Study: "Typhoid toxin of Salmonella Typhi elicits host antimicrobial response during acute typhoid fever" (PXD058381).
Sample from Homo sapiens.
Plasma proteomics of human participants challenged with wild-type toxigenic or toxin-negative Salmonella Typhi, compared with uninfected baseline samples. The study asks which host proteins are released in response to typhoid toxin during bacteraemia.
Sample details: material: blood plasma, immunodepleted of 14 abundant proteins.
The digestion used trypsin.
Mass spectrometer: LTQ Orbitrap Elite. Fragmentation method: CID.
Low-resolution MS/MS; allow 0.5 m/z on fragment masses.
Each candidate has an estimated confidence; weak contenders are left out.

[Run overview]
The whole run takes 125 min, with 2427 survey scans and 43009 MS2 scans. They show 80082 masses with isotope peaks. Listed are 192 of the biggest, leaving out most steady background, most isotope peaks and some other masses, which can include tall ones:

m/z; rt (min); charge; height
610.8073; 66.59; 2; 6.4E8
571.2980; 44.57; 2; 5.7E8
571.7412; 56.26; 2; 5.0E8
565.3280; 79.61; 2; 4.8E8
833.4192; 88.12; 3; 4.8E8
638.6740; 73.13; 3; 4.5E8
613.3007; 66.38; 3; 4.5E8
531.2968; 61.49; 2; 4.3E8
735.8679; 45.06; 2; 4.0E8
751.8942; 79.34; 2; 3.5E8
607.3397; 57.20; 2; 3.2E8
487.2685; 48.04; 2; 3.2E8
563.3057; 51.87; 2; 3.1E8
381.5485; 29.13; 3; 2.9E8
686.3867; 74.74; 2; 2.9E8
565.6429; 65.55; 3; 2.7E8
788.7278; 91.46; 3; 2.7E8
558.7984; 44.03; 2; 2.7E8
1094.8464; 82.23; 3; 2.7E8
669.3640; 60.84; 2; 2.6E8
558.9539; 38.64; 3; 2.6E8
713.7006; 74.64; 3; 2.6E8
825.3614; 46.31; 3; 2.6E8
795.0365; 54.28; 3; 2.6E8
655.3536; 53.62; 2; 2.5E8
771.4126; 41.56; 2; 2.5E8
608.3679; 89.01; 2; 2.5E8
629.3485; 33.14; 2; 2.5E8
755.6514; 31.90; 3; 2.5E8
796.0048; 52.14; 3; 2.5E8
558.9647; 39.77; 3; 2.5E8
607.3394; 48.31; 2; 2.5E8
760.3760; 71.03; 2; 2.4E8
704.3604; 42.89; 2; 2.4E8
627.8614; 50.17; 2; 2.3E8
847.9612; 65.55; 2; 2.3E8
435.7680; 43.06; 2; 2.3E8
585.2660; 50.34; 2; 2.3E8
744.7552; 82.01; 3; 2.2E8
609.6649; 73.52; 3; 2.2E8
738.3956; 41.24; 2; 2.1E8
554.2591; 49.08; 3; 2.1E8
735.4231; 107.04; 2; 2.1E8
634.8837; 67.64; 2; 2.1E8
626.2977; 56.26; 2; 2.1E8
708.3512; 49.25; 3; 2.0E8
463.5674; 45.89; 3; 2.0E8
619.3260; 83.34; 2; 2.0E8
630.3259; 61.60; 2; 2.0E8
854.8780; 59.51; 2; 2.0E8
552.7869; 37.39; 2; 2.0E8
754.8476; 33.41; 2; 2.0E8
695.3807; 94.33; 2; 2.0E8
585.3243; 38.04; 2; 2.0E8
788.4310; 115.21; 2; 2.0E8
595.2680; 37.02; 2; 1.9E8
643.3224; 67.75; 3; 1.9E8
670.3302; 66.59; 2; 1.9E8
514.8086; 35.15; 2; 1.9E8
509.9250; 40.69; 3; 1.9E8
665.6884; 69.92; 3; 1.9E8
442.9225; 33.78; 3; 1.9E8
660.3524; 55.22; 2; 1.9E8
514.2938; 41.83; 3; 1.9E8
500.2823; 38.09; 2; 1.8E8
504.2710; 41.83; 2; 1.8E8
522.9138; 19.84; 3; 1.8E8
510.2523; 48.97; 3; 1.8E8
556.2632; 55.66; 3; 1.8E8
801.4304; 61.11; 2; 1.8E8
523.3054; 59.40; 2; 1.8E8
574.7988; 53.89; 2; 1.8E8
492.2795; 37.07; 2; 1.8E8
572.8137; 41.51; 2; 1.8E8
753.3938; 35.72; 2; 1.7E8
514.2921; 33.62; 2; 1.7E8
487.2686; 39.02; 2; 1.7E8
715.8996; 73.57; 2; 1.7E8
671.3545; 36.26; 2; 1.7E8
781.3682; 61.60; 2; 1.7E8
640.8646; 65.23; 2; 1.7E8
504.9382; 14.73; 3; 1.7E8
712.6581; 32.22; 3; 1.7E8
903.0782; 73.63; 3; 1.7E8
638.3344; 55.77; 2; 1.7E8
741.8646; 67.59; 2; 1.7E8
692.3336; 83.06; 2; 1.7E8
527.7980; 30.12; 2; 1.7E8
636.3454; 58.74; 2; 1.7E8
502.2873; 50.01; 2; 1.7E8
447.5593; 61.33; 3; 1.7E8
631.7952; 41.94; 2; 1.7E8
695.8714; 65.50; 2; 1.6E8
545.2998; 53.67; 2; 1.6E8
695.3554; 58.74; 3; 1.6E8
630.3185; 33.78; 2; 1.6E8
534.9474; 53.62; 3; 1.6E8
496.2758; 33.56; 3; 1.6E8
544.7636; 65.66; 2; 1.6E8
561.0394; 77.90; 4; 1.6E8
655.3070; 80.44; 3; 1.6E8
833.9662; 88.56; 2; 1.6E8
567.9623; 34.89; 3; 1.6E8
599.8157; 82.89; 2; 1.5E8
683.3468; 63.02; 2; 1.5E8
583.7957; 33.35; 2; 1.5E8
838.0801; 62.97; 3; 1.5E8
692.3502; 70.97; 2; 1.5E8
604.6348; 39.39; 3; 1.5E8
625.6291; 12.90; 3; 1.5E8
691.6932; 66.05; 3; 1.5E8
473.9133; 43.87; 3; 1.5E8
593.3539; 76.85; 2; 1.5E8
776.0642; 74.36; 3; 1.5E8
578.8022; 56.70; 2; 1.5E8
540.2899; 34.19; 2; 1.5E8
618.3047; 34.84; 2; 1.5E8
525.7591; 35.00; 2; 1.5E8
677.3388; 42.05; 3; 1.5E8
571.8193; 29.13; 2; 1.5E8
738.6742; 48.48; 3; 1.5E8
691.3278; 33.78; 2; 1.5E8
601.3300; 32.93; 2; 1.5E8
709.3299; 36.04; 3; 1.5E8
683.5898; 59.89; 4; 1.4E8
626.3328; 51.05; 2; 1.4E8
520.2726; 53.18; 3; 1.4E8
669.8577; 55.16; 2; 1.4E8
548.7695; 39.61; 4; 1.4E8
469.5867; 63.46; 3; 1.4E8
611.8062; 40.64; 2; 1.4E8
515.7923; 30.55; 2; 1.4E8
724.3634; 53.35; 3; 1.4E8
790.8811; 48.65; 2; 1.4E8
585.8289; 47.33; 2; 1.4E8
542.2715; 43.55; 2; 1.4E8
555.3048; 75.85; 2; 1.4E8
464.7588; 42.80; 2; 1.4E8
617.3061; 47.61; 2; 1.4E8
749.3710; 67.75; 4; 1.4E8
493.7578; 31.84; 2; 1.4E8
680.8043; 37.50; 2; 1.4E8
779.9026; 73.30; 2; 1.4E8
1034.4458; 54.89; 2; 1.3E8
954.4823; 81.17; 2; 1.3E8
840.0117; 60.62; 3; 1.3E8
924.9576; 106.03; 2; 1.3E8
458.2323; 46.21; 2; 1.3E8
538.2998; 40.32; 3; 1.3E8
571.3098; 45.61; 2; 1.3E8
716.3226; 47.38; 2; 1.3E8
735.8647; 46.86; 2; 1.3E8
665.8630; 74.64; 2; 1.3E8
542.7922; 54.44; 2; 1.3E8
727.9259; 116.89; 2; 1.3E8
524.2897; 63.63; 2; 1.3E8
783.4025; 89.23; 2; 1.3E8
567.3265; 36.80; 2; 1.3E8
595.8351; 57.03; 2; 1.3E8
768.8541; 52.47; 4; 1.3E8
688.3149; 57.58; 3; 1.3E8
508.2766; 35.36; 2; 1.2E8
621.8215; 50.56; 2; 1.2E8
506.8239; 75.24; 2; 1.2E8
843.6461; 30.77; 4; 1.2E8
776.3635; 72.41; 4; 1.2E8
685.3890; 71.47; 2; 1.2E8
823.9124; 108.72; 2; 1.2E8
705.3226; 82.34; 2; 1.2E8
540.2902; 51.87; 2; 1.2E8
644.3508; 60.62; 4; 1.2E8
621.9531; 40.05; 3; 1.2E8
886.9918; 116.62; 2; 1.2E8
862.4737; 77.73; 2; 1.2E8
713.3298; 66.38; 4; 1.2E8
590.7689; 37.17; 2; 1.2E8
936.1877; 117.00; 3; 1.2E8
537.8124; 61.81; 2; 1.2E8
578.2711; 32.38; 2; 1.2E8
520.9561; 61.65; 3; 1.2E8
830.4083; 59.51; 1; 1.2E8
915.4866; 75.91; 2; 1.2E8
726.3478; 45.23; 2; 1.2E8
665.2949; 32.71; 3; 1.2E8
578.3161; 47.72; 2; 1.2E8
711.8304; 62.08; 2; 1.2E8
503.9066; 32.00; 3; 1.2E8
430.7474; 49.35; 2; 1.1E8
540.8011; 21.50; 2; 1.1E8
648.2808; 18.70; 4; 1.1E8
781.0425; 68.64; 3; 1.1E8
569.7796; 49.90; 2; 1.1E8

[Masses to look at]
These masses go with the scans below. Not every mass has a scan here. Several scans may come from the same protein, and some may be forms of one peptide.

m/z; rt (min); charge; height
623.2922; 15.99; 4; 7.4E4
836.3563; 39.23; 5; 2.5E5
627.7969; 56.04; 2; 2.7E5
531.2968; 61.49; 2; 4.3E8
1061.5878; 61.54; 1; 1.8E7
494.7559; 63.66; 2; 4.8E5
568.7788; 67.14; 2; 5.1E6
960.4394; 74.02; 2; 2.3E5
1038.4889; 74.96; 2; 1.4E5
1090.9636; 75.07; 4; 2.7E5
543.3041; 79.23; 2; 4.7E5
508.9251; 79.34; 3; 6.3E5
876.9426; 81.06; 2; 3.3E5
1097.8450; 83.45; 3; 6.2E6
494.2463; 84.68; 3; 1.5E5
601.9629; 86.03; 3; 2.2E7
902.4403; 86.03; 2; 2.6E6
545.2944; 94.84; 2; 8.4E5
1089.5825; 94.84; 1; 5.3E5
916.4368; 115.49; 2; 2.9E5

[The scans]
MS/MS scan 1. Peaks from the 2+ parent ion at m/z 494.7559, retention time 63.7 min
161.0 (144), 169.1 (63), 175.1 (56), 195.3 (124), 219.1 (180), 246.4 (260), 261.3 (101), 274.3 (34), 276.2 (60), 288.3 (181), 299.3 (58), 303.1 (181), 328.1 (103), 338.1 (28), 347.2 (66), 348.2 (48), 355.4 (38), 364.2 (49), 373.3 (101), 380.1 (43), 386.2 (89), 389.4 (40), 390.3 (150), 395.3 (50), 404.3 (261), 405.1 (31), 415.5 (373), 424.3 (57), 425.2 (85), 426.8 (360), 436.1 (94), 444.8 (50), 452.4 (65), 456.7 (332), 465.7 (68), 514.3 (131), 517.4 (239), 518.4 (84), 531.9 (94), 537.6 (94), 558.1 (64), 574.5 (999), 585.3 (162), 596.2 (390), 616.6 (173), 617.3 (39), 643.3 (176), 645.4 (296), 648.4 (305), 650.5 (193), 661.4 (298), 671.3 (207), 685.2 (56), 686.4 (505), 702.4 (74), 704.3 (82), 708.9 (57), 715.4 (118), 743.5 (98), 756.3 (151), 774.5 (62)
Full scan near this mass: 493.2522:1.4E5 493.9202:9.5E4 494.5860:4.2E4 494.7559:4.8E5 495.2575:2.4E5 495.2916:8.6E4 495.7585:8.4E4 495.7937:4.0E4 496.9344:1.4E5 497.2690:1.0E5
Matches: {"(+27.99)-ADLSGITGAR": "90%"}
From: Alpha-1-antichymotrypsin (SERPINA3, P01011)
Annotated peaks:
574.5 y6
686.4 b7
661.4 y7
404.3 y4
517.4 y5
303.1 y3
585.3 b6
715.4 a8
328.1 b3
743.5 b8
518.4 y5 iso1
774.5 y8
175.1 y1

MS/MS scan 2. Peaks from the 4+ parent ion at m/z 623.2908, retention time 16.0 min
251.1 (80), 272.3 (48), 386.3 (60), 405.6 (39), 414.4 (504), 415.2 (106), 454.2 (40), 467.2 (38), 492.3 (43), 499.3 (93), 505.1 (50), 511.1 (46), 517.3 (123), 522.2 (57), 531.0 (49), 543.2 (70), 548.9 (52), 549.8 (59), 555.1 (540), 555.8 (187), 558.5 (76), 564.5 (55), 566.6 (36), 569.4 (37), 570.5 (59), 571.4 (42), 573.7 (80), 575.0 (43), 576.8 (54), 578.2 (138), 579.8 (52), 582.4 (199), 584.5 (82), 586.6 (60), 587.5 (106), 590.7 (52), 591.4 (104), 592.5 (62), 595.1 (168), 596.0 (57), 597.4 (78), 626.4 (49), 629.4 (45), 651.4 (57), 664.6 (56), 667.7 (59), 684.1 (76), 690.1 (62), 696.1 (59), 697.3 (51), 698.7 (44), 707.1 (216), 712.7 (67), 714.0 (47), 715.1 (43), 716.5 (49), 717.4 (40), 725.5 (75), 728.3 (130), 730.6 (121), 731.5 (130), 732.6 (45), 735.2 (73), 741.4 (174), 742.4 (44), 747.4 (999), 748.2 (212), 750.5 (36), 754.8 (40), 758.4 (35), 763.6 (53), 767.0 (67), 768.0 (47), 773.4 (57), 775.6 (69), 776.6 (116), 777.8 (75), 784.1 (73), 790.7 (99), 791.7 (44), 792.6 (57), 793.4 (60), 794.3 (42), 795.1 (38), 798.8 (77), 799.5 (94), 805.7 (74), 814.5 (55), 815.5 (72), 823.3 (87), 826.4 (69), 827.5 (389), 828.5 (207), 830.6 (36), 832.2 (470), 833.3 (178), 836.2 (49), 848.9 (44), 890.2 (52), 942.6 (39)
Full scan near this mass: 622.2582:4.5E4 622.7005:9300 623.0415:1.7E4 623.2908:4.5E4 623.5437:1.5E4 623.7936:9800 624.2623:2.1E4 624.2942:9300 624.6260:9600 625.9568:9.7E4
Matches: {"LHGDC(+57.02)QDLQKQHSDPC(+57.02)ALNPR isolated at M+1": "65%", "LHGDC(+57.02)QDLQKQ(+0.98)HSDPC(+57.02)ALNPR": "20%", "LHGDC(+57.02)QDLQ(+0.98)KQHSDPC(+57.02)ALNPR": "10%"}
From: von Willebrand factor (VWF, P04275)
Annotated peaks for the leading candidate:
747.4 y19^3
555.1 b14^3
832.2 b14^2
827.5 y7
828.5 y7 iso1
728.3 y18^3
730.6 y6
587.5 b15^3
499.3 y4
251.1 b2
826.4 b7
386.3 y3
570.5 y5
272.3 y2

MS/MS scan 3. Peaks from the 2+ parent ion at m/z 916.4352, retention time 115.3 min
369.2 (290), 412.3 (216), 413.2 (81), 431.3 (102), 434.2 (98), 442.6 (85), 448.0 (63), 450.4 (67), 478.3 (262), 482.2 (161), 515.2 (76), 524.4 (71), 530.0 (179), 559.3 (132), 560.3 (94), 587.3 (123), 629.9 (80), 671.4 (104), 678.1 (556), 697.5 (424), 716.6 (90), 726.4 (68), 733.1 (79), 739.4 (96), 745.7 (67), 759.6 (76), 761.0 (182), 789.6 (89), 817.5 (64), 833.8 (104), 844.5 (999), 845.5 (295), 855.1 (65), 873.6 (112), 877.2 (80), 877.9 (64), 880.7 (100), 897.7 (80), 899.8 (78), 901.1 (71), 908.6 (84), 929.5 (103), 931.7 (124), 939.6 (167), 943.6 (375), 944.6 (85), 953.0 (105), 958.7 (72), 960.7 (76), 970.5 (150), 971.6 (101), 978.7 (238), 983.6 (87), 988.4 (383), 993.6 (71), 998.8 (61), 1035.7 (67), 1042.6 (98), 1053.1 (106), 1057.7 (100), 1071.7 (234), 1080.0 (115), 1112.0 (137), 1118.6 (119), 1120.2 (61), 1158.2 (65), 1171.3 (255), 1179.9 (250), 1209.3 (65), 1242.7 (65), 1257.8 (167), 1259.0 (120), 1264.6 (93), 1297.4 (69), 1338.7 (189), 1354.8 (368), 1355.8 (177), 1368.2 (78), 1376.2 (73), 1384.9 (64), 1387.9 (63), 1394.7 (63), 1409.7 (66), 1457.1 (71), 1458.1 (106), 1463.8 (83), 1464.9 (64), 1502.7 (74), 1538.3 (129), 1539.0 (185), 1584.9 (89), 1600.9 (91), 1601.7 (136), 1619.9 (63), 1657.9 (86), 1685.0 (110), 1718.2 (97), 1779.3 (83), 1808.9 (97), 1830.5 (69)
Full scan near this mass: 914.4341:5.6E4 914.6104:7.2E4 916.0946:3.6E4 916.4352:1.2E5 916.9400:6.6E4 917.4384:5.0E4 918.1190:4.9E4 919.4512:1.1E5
Matches: {"(+27.99)-MGNFPWQVFTNIHGR": "80%"}
From: Complement C1r subcomponent (C1R, P00736), if the peptide is right
Annotated peaks:
844.5 y7
678.1 y11^2
697.5 y6
988.4 b8
943.6 y8
1354.8 y11
845.5 y7 iso1
369.2 y3
478.3 b4
1071.7 y9
1355.8 y11 iso1
1257.8 y10
482.2 y4
970.5 b8-H2O
1259.0 y10 iso1
1118.6 b9-NH3
971.6 b8-H2O iso1
1600.9 b13
1657.9 b14
944.6 y8 iso1
1463.8 b12
450.4 a4
1464.9 b12 iso1

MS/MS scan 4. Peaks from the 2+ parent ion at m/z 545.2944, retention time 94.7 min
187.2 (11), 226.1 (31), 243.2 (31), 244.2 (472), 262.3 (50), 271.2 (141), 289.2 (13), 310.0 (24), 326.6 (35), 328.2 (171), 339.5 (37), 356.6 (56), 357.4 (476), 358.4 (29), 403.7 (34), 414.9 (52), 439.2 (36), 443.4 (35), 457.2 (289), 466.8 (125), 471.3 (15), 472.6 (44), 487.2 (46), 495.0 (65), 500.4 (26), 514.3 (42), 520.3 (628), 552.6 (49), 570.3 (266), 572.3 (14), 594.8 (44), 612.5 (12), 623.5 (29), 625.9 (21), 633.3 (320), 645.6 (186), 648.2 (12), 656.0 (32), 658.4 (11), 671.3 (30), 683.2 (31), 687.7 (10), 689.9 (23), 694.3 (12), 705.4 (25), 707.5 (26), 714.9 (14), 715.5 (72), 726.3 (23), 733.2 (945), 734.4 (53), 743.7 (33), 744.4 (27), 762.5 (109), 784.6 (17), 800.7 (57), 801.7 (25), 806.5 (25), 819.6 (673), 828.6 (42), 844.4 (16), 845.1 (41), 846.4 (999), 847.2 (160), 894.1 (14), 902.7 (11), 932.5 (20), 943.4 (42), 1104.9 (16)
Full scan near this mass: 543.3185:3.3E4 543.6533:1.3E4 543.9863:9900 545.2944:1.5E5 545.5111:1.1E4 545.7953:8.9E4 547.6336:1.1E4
Matches: {"(+27.99)-EIGELYLPK": "90%"}
From: Alpha-1-antichymotrypsin (SERPINA3, P01011)
Annotated peaks:
846.4 b7
733.2 b6
819.6 y7
520.3 y4
357.4 y3
244.2 y2
633.3 y5
457.2 b4
570.3 b5
328.2 b3
271.2 b2
466.8 y8^2
762.5 y6
715.5 b6-H2O
943.4 b8
439.2 b4-H2O
226.1 y2-H2O
243.2 a2
358.4 y3 iso1
744.4 y6-H2O
705.4 a6

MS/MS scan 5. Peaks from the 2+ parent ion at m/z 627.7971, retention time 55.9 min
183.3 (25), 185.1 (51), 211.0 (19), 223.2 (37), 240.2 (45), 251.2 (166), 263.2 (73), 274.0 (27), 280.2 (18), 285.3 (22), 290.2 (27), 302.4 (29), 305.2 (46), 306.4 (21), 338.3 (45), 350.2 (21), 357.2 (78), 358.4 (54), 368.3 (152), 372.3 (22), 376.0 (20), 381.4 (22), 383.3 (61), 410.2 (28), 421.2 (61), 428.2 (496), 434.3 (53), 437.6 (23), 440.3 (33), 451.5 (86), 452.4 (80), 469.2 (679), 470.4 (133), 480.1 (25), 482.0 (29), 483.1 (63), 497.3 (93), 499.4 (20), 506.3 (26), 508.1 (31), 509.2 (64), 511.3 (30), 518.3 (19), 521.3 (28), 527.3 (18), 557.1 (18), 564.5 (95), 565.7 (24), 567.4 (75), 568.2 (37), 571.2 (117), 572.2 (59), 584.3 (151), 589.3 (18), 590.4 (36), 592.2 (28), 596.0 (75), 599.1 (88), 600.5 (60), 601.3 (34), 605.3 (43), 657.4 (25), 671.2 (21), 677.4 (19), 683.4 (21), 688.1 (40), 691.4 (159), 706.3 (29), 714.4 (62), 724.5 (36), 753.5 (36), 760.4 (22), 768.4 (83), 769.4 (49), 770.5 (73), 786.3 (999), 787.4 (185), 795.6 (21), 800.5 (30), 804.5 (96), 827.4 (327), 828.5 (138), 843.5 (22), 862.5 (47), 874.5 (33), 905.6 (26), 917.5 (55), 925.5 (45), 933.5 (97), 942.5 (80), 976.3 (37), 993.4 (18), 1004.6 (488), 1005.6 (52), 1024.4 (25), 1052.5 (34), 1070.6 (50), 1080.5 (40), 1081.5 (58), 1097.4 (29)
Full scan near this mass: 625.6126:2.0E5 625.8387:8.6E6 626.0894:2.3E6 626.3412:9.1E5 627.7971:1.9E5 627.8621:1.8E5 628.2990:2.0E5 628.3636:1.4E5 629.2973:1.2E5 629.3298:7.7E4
Matches: {"(+27.99)-RQDGSVDFFR": "85%"}
From: Ficolin-3 (FCN3, O75636)
Annotated peaks:
786.3 b7
469.2 y3
428.2 b3
827.4 y7
787.4 b7 iso1
584.3 y4
828.5 y7 iso1
470.4 y3 iso1
933.5 b8
768.4 b7-H2O
942.5 y8
770.5 y6
185.1 b1
1080.5 b9
410.2 b3-H2O
671.2 b6
683.4 y5

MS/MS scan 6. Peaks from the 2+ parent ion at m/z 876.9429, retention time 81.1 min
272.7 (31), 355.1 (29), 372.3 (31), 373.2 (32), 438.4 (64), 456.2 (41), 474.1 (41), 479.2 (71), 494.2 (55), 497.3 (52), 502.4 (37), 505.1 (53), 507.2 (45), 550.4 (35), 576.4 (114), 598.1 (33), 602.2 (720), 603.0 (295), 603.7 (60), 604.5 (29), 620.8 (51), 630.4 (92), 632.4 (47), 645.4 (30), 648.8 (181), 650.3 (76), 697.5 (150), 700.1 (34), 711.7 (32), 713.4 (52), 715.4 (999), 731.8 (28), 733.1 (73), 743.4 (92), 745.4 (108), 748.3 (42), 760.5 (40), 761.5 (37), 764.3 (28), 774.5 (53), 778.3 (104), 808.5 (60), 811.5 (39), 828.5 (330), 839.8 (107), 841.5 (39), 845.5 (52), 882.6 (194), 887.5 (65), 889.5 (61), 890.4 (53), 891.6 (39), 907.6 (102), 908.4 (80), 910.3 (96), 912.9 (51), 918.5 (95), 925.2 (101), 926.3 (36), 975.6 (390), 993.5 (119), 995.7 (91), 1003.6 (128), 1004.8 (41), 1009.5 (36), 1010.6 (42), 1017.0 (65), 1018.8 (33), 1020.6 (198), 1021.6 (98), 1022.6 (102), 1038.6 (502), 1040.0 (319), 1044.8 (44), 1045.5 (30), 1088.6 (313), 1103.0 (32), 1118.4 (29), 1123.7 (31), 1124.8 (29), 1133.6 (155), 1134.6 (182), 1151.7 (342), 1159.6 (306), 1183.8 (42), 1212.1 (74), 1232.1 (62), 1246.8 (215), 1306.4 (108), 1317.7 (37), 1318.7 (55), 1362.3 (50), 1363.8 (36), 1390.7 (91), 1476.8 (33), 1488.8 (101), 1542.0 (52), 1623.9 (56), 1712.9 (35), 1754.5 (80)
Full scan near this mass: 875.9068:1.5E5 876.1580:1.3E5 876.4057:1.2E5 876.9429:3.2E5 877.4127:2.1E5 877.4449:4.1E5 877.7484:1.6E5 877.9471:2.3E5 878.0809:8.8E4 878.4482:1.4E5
Matches: {"YTGNASALFILPDQDK": "99%"}
From: Alpha-1-antichymotrypsin (SERPINA3, P01011)
Annotated peaks:
715.4 y6
602.2 y5
1038.6 b10
975.6 y8
1151.7 b11
828.5 y7
1088.6 y9
1159.6 y10
603.0 y5 iso1
1246.8 y11
1020.6 b10-H2O
1134.6 b11-NH3
1133.6 b11-H2O
697.5 y6-H2O
576.4 b6-H2O
778.3 b8
907.6 b9-H2O
1488.8 y14
925.2 b9
479.2 a5
505.1 y4
507.2 b5
1010.6 a10
760.5 b8-H2O
811.5 y7-NH3
1317.7 y12
926.3 b9 iso1
1363.8 b13
373.2 y3-NH3
372.3 y3-H2O

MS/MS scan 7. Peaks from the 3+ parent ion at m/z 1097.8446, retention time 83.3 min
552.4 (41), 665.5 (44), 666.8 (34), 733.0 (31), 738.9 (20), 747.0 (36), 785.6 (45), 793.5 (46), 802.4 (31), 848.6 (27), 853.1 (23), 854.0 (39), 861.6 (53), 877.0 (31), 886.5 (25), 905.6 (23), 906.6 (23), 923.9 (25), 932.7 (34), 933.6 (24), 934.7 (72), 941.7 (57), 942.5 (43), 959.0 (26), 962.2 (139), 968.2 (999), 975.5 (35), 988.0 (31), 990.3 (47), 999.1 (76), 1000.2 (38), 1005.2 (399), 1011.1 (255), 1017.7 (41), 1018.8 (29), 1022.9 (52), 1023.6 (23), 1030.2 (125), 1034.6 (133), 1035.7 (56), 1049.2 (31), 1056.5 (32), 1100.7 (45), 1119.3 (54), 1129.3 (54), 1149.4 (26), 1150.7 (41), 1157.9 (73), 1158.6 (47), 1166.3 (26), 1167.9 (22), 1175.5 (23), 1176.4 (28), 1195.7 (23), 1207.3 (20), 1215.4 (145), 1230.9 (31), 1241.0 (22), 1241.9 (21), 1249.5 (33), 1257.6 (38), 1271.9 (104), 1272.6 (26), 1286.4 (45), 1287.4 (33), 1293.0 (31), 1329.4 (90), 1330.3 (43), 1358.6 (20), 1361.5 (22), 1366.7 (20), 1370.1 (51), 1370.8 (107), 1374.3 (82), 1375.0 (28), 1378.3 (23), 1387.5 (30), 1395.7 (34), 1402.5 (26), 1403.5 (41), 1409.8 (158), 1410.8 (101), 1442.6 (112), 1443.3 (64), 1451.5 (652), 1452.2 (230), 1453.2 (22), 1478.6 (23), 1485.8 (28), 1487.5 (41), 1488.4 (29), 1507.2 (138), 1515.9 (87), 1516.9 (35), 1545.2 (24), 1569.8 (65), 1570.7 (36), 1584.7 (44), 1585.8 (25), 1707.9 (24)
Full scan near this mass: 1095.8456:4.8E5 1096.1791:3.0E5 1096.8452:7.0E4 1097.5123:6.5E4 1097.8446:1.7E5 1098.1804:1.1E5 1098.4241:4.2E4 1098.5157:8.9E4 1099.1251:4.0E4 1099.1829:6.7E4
Matches: {"FLEPFDIDDHQ(+0.98)QVHC(+57.02)PYDQLQIYANGK": "45%", "FLEPFDIDDHQQ(+0.98)VHC(+57.02)PYDQLQIYANGK": "20%", "FLEPFDIDDHQQVHC(+57.02)PYDQLQIYANGK isolated at M+1": "20%", "FLEPFDIDDHQQVHC(+57.02)PYDQ(+0.98)LQIYANGK": "5%"}
From: Complement C1r subcomponent (C1R, P00736)
Annotated peaks for the leading candidate:
1451.5 y24^2
1005.2 y25-H2O^3
1011.1 y25^3
1409.8 y12
1215.4 y20^2
1507.2 y25-H2O^2
1034.6 y9
1030.2 b25^3
1442.6 y24-H2O^2
1370.8 b22^2
1271.9 y21^2
1410.8 y12 iso1
1329.4 y22^2
1515.9 y25^2
1569.8 y13
1035.7 y9 iso1
1100.7 y18^2
665.5 y6
552.4 y5
1570.7 y13 iso1
906.6 y8
1358.6 b11

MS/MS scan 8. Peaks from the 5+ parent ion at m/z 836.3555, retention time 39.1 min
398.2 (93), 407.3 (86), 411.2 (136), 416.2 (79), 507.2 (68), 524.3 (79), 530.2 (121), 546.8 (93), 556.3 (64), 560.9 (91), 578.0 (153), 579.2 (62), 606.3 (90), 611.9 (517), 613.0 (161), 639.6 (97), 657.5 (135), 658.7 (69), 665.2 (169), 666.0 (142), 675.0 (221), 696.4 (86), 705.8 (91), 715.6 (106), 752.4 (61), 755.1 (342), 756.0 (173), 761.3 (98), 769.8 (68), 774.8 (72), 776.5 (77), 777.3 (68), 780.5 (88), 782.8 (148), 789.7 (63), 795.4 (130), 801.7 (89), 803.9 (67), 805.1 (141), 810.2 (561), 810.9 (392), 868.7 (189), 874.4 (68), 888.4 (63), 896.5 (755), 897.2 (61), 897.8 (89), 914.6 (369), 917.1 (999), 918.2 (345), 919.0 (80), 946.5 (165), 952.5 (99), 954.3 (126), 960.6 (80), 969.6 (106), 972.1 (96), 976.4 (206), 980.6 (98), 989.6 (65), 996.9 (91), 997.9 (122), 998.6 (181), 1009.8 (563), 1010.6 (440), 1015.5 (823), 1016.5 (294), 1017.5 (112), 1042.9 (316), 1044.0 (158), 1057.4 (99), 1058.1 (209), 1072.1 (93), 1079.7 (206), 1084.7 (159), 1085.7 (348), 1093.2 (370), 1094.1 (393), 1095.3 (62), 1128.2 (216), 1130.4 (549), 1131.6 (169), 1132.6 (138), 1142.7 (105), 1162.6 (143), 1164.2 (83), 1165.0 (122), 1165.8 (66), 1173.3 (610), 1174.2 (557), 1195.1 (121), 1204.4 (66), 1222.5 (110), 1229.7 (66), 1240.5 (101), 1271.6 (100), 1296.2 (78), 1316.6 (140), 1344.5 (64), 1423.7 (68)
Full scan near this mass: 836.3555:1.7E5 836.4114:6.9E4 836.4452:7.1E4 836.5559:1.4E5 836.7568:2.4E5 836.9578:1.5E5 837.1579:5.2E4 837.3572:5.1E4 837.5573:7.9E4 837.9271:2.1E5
Matches: {"YNSC(+57.02)APAC(+57.02)QVTC(+57.02)QHPEPLAC(+57.02)PVQC(+57.02)VEGC(+57.02)HAHC(+57.02)PPGK isolated at M+1": "80%"}
From: von Willebrand factor (VWF, P04275), if the peptide is right
Annotated peaks:
917.1 y16^2
1173.3 b20^2
1009.8 y26^3
1093.2 b19^2
755.1 y13^2
675.0 y12^2
1057.4 b18^2
952.5 b16^2
398.2 y4
996.9 y17^2
560.9 y10^2
1164.2 b20-H2O^2
507.2 b4-H2O
579.2 b5-NH3

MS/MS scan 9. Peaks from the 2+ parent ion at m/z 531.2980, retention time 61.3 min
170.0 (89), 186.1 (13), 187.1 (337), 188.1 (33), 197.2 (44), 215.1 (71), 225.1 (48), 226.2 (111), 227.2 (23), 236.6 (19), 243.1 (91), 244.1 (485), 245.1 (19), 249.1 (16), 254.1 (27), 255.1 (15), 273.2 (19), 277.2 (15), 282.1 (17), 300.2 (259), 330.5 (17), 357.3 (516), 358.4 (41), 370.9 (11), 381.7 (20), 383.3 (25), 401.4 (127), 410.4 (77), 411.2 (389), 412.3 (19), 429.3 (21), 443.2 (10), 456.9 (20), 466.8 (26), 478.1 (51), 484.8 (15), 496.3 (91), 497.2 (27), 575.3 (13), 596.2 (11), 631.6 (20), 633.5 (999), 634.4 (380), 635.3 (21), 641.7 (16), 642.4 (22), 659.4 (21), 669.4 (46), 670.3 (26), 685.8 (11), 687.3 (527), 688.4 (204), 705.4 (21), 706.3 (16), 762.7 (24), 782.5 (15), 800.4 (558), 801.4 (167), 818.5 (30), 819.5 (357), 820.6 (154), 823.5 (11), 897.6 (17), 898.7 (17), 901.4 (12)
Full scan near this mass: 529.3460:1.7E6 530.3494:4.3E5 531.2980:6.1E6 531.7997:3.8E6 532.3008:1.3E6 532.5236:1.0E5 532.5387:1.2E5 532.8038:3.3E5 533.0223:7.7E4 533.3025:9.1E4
Against scan 4, this peptide measures about 27.99 Da lighter. Shared peaks include that scan's y2, y3, y5, y7 and y8^2. Moved by the same mass: scan 4's b2 to 243.1, b3 to 300.2, b4 to 429.3, b6 to 705.4, b7 to 818.5.
Matches: {"EIGELYLPK": "99%"}
From: Alpha-1-antichymotrypsin (SERPINA3, P01011)
Annotated peaks:
633.5 y5
800.4 b7-H2O
687.3 b6-H2O
357.3 y3
244.1 y2
411.2 b4-H2O
634.4 y5 iso1
819.5 y7
300.2 b3
688.4 b6-H2O iso1
801.4 b7-H2O iso1
820.6 y7 iso1
401.4 y7-H2O^2
226.2 y2-H2O
243.1 b2
410.4 y7^2
215.1 a2
225.1 b2-H2O
358.4 y3 iso1
818.5 b7
466.8 y8^2
705.4 b6
429.3 b4
412.3 b4-H2O iso1

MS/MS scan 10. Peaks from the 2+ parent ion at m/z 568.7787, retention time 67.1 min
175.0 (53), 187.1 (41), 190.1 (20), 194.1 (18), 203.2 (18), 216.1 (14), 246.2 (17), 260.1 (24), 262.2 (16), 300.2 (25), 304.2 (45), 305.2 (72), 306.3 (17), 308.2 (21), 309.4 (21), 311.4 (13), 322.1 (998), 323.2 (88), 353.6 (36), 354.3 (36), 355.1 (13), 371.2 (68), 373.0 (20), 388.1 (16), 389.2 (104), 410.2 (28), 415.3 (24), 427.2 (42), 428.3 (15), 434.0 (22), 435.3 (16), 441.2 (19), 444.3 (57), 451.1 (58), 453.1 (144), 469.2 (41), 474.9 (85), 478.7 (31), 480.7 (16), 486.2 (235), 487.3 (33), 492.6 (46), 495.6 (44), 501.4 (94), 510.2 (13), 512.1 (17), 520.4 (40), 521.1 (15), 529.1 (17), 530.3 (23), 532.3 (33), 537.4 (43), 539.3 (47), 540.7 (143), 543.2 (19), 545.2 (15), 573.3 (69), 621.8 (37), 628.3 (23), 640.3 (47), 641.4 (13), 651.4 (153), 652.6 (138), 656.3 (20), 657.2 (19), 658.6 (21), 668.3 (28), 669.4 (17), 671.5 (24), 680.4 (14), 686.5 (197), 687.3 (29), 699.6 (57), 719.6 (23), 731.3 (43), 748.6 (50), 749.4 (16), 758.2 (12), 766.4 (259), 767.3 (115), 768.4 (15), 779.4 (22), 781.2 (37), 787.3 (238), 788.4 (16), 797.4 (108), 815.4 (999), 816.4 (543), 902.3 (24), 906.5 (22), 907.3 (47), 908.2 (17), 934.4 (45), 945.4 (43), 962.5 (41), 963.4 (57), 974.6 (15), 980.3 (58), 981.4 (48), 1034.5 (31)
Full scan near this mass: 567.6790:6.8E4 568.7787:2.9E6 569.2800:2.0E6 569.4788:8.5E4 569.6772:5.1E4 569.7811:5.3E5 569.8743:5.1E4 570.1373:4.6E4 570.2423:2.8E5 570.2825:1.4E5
Matches: {"(+27.99)-WRDSLEFR": "85%"}
From: Alpha-1-antichymotrypsin (SERPINA3, P01011)
Annotated peaks:
815.4 b6
322.1 y2
816.4 b6 iso1
766.4 y6
787.3 a6
486.2 b3
686.5 b5
651.4 y5
767.3 y6 iso1
797.4 b6-H2O
305.2 y2-NH3
573.3 b4
371.2 b2
934.4 a7
304.2 y2-H2O
945.4 b7-NH3
187.1 a1
469.2 b3-NH3
962.5 b7
354.3 b2-NH3
487.3 b3 iso1
687.3 b5 iso1
668.3 b5-H2O
355.1 b2-NH3 iso1

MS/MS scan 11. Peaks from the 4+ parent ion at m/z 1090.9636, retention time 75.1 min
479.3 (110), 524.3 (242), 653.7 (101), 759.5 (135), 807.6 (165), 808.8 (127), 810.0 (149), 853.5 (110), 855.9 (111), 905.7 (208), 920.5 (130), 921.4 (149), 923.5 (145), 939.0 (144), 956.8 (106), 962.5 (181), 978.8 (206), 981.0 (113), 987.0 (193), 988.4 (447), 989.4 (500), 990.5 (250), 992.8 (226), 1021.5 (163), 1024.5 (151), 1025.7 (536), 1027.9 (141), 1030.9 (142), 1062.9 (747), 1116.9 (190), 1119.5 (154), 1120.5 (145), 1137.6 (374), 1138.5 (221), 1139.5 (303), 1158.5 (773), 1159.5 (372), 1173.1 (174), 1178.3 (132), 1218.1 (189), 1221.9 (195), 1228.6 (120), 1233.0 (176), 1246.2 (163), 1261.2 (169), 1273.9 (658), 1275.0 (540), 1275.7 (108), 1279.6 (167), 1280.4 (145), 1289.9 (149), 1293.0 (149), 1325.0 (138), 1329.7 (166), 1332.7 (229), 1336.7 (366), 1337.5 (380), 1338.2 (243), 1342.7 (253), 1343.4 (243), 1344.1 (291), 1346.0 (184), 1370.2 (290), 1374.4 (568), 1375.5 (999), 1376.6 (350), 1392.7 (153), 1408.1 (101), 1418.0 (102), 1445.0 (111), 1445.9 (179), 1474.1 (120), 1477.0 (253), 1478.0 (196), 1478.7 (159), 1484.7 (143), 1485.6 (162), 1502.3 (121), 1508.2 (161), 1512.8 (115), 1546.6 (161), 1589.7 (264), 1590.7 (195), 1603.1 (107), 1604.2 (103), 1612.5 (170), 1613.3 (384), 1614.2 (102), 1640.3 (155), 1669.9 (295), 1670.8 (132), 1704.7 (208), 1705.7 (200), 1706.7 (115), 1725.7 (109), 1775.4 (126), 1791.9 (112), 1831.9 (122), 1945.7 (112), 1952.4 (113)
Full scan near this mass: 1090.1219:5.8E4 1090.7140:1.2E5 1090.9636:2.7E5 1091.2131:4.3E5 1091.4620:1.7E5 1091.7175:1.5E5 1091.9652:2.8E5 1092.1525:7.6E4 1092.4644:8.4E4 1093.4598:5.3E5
Matches: {"HVDGDQC(+57.02)LVLPLEHPC(+57.02)ASLC(+57.02)C(+57.02)GHGTC(+57.02)IDGIGSFSC(+57.02)DC(+57.02)R isolated at M+1": "90%"}
From: Vitamin K-dependent protein C (PROC, P04070)
Annotated peaks:
1375.5 y36^3
1158.5 y10
1374.4 y24^2
988.4 y8
1137.6 b10
1159.5 y10 iso1
524.3 b5
1138.5 b10 iso1
1704.7 y15
1705.7 y15 iso1
1173.1 b32^3
1612.5 y28^2
1329.7 b12-H2O
807.6 b14^2
1546.6 y13
1024.5 b9
939.0 b25^3
855.9 b15^2

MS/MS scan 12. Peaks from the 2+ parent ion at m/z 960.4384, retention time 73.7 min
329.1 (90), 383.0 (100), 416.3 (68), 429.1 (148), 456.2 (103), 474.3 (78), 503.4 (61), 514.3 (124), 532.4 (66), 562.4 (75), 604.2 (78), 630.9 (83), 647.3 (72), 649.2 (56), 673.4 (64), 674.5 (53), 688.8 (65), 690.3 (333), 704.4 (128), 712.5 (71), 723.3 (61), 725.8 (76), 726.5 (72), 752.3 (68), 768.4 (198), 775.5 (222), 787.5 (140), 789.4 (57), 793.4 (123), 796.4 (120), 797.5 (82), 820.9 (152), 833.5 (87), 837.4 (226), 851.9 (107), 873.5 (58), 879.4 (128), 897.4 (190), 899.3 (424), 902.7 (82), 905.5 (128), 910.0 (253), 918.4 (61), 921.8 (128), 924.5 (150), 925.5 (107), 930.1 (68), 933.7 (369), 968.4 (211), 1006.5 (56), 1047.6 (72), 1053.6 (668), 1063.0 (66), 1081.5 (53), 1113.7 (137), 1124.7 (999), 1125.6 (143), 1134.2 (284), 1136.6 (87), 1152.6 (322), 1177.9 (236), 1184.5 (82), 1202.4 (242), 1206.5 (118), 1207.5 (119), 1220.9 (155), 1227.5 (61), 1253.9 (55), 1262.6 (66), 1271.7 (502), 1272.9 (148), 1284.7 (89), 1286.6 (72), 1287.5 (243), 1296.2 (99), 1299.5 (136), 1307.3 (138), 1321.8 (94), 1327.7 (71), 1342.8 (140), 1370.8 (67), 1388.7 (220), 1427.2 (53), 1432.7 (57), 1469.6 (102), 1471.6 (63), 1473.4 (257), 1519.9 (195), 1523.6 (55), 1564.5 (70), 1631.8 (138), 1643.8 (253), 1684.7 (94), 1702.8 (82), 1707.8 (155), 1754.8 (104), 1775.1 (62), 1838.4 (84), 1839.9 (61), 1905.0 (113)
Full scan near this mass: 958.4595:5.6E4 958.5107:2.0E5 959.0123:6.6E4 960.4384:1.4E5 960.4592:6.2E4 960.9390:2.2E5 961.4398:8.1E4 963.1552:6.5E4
Matches: {"(+27.99)-LYGSEAFATDFQDSAAAK": "60%", "LYGS(+27.99)EAFATDFQDSAAAK": "30%"}
From: Alpha-1-antichymotrypsin (SERPINA3, P01011)
Annotated peaks for the leading candidate:
1124.7 y11
1053.6 y10
1271.7 y12
690.3 y7
1473.4 b13
837.4 y8
968.4 b9
768.4 a7
1125.6 y11 iso1
1342.8 y13
1631.8 b15
796.4 b7
1684.7 b16-H2O
1702.8 b16
562.4 y6
673.4 y7-NH3
1471.6 y14
649.2 b6

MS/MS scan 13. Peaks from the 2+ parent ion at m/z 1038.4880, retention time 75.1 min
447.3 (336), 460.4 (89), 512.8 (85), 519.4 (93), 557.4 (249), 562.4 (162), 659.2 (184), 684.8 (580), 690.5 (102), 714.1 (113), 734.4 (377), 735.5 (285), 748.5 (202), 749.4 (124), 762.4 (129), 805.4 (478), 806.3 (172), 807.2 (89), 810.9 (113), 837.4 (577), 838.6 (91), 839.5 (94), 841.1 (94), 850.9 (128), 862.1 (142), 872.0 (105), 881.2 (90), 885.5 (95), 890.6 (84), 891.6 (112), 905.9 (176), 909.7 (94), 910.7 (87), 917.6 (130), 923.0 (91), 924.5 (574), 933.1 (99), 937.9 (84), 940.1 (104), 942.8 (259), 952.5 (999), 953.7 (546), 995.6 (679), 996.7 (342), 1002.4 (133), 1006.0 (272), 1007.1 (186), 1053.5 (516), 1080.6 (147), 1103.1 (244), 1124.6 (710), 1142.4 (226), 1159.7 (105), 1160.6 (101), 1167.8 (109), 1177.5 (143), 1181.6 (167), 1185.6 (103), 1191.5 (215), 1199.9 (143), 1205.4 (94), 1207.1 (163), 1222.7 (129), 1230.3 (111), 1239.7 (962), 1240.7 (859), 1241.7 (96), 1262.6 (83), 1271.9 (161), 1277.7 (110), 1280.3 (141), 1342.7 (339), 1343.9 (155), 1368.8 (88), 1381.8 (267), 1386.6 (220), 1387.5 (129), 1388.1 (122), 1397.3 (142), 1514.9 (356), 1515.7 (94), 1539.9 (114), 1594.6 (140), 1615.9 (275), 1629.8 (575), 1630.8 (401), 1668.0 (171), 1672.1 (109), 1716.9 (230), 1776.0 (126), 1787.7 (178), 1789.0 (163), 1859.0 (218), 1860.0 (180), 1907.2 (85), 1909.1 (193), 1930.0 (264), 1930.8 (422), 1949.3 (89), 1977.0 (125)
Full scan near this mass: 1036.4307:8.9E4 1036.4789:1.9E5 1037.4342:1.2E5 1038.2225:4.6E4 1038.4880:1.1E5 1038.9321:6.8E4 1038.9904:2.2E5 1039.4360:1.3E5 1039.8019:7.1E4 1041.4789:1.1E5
Matches: {"(+27.99)-RLYGSEAFATDFQDSAAAK": "60%", "RLYGS(+27.99)EAFATDFQDSAAAK": "10%"}
From: Alpha-1-antichymotrypsin (SERPINA3, P01011), if the peptide is right
Annotated peaks for the leading candidate:
952.5 y9 or b8
1239.7 b11
1240.7 b11 iso1
1124.6 y11 or b10
837.4 y8
1629.8 b14
924.5 a8
1053.5 y10
805.4 b7
1630.8 b14 iso1
734.4 b6
1514.9 b13
1342.7 y13
447.3 y5
1615.9 y16
1930.0 b18
1716.9 b15
1386.6 b12
1859.0 b17
1860.0 b17 iso1
806.3 b7 iso1
562.4 y6
1343.9 y13 iso1
1387.5 b12 iso1
690.5 y7
1515.7 b13 iso1
838.6 y8 iso1

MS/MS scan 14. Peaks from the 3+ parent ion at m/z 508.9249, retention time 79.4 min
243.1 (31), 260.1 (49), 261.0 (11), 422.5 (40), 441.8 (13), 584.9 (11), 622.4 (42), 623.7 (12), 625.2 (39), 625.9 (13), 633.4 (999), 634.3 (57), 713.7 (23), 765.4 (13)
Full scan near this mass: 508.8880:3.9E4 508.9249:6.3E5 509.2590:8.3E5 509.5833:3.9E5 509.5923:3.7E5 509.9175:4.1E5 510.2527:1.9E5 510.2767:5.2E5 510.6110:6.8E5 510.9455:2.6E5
Matches: not identified

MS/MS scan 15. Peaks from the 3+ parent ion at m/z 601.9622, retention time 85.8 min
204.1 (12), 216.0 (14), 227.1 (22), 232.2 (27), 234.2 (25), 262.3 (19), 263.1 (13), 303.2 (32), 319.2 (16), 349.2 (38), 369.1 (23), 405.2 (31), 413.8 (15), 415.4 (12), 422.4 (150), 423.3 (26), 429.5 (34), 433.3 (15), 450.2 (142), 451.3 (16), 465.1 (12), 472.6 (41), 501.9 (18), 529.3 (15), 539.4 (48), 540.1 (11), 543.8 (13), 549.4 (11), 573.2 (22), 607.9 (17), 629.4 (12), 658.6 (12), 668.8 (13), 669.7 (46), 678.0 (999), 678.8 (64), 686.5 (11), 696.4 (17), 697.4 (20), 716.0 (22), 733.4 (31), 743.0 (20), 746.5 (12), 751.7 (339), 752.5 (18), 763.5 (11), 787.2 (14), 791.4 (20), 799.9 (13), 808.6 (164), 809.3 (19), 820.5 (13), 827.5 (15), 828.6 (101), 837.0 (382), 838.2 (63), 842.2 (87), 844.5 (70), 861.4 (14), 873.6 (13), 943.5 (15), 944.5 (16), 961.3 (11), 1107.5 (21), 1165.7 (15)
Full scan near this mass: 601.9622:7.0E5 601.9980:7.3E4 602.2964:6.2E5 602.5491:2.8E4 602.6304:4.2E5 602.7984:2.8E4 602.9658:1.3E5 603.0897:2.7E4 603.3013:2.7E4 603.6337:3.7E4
Matches: {"MGNFPWQVFTNIHGR": "99%"}
From: Complement C1r subcomponent (C1R, P00736)
Annotated peaks:
678.0 y11^2
837.0 y14^2
751.7 y12^2
808.6 y13^2
422.4 b7-H2O^2
450.2 b4
828.6 y14-NH3^2
844.5 y7
539.4 y13^3
349.2 y6^2
303.2 b3
733.4 b6
232.2 y2
369.1 y3
1107.5 b9
697.4 y6
451.3 b4 iso1
861.4 b7

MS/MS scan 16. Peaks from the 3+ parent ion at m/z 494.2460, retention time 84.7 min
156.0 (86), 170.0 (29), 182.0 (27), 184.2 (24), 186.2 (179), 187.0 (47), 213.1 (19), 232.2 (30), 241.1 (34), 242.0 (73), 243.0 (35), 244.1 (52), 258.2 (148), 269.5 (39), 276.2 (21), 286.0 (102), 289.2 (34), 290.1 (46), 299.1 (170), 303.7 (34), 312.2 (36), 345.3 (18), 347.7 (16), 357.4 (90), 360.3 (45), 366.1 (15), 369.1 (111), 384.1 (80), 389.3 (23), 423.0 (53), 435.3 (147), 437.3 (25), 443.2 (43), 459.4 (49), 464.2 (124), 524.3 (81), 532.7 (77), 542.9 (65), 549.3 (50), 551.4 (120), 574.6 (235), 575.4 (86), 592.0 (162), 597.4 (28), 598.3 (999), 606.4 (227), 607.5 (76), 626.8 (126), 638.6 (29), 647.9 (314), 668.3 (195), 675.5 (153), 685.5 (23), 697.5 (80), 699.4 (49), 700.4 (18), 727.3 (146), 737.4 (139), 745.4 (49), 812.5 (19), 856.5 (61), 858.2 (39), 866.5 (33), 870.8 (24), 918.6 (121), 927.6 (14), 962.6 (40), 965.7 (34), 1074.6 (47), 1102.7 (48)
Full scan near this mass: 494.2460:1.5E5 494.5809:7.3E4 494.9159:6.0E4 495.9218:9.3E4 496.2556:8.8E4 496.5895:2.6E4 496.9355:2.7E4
Matches: {"WVMVPMMSLHHL": "99%"}
From: Alpha-1-antichymotrypsin (SERPINA3, P01011)
Annotated peaks:
598.3 y10^2
647.9 y11^2
606.4 y5
675.5 b11^2
258.2 a2
737.4 y6
369.1 y6^2
286.0 b2
607.5 y5 iso1
962.6 b8
965.7 y8
389.3 a3

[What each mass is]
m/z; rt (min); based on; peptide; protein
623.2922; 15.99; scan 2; LHGDC(+57.02)QDLQKQHSDPC(+57.02)ALNPR isolated at M+1 (uncertain); VWF
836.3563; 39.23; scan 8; YNSC(+57.02)APAC(+57.02)QVTC(+57.02)QHPEPLAC(+57.02)PVQC(+57.02)VEGC(+57.02)HAHC(+57.02)PPGK isolated at M+1 (uncertain); VWF, if the peptide is right
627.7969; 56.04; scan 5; (+27.99)-RQDGSVDFFR; FCN3
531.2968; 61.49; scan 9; EIGELYLPK; SERPINA3
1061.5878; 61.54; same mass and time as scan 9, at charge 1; EIGELYLPK; SERPINA3
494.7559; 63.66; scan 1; (+27.99)-ADLSGITGAR; SERPINA3
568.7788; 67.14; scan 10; (+27.99)-WRDSLEFR; SERPINA3
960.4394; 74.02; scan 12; (+27.99)-LYGSEAFATDFQDSAAAK (site uncertain); SERPINA3
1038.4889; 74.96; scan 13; (+27.99)-RLYGSEAFATDFQDSAAAK (uncertain); SERPINA3, if the peptide is right
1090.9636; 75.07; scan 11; HVDGDQC(+57.02)LVLPLEHPC(+57.02)ASLC(+57.02)C(+57.02)GHGTC(+57.02)IDGIGSFSC(+57.02)DC(+57.02)R isolated at M+1; PROC
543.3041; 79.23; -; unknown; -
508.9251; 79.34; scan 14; unknown; -
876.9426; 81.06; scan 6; YTGNASALFILPDQDK; SERPINA3
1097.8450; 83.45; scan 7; FLEPFDIDDHQ(+0.98)QVHC(+57.02)PYDQLQIYANGK (modification uncertain); C1R
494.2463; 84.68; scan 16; WVMVPMMSLHHL; SERPINA3
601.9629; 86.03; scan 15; MGNFPWQVFTNIHGR; C1R
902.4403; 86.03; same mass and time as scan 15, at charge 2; MGNFPWQVFTNIHGR; C1R
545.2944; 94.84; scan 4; (+27.99)-EIGELYLPK; SERPINA3
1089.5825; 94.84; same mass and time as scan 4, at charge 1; (+27.99)-EIGELYLPK; SERPINA3
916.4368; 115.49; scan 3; (+27.99)-MGNFPWQVFTNIHGR (uncertain); C1R, if the peptide is right

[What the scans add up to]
- Scans 1, 4, 6, 9, 10, 12 and 16: 6 peptides of Alpha-1-antichymotrypsin (SERPINA3, P01011). These scans cover residues 160-177, 238-249, 268-283, 299-315 and 341-350 of its 423 residues. Scan 13 may belong here too.
- Scans 7 and 15: 2 peptides of Complement C1r subcomponent (C1R, P00736). These scans cover residues 236-262 and 472-486 of its 705 residues. Scan 3 may belong here too.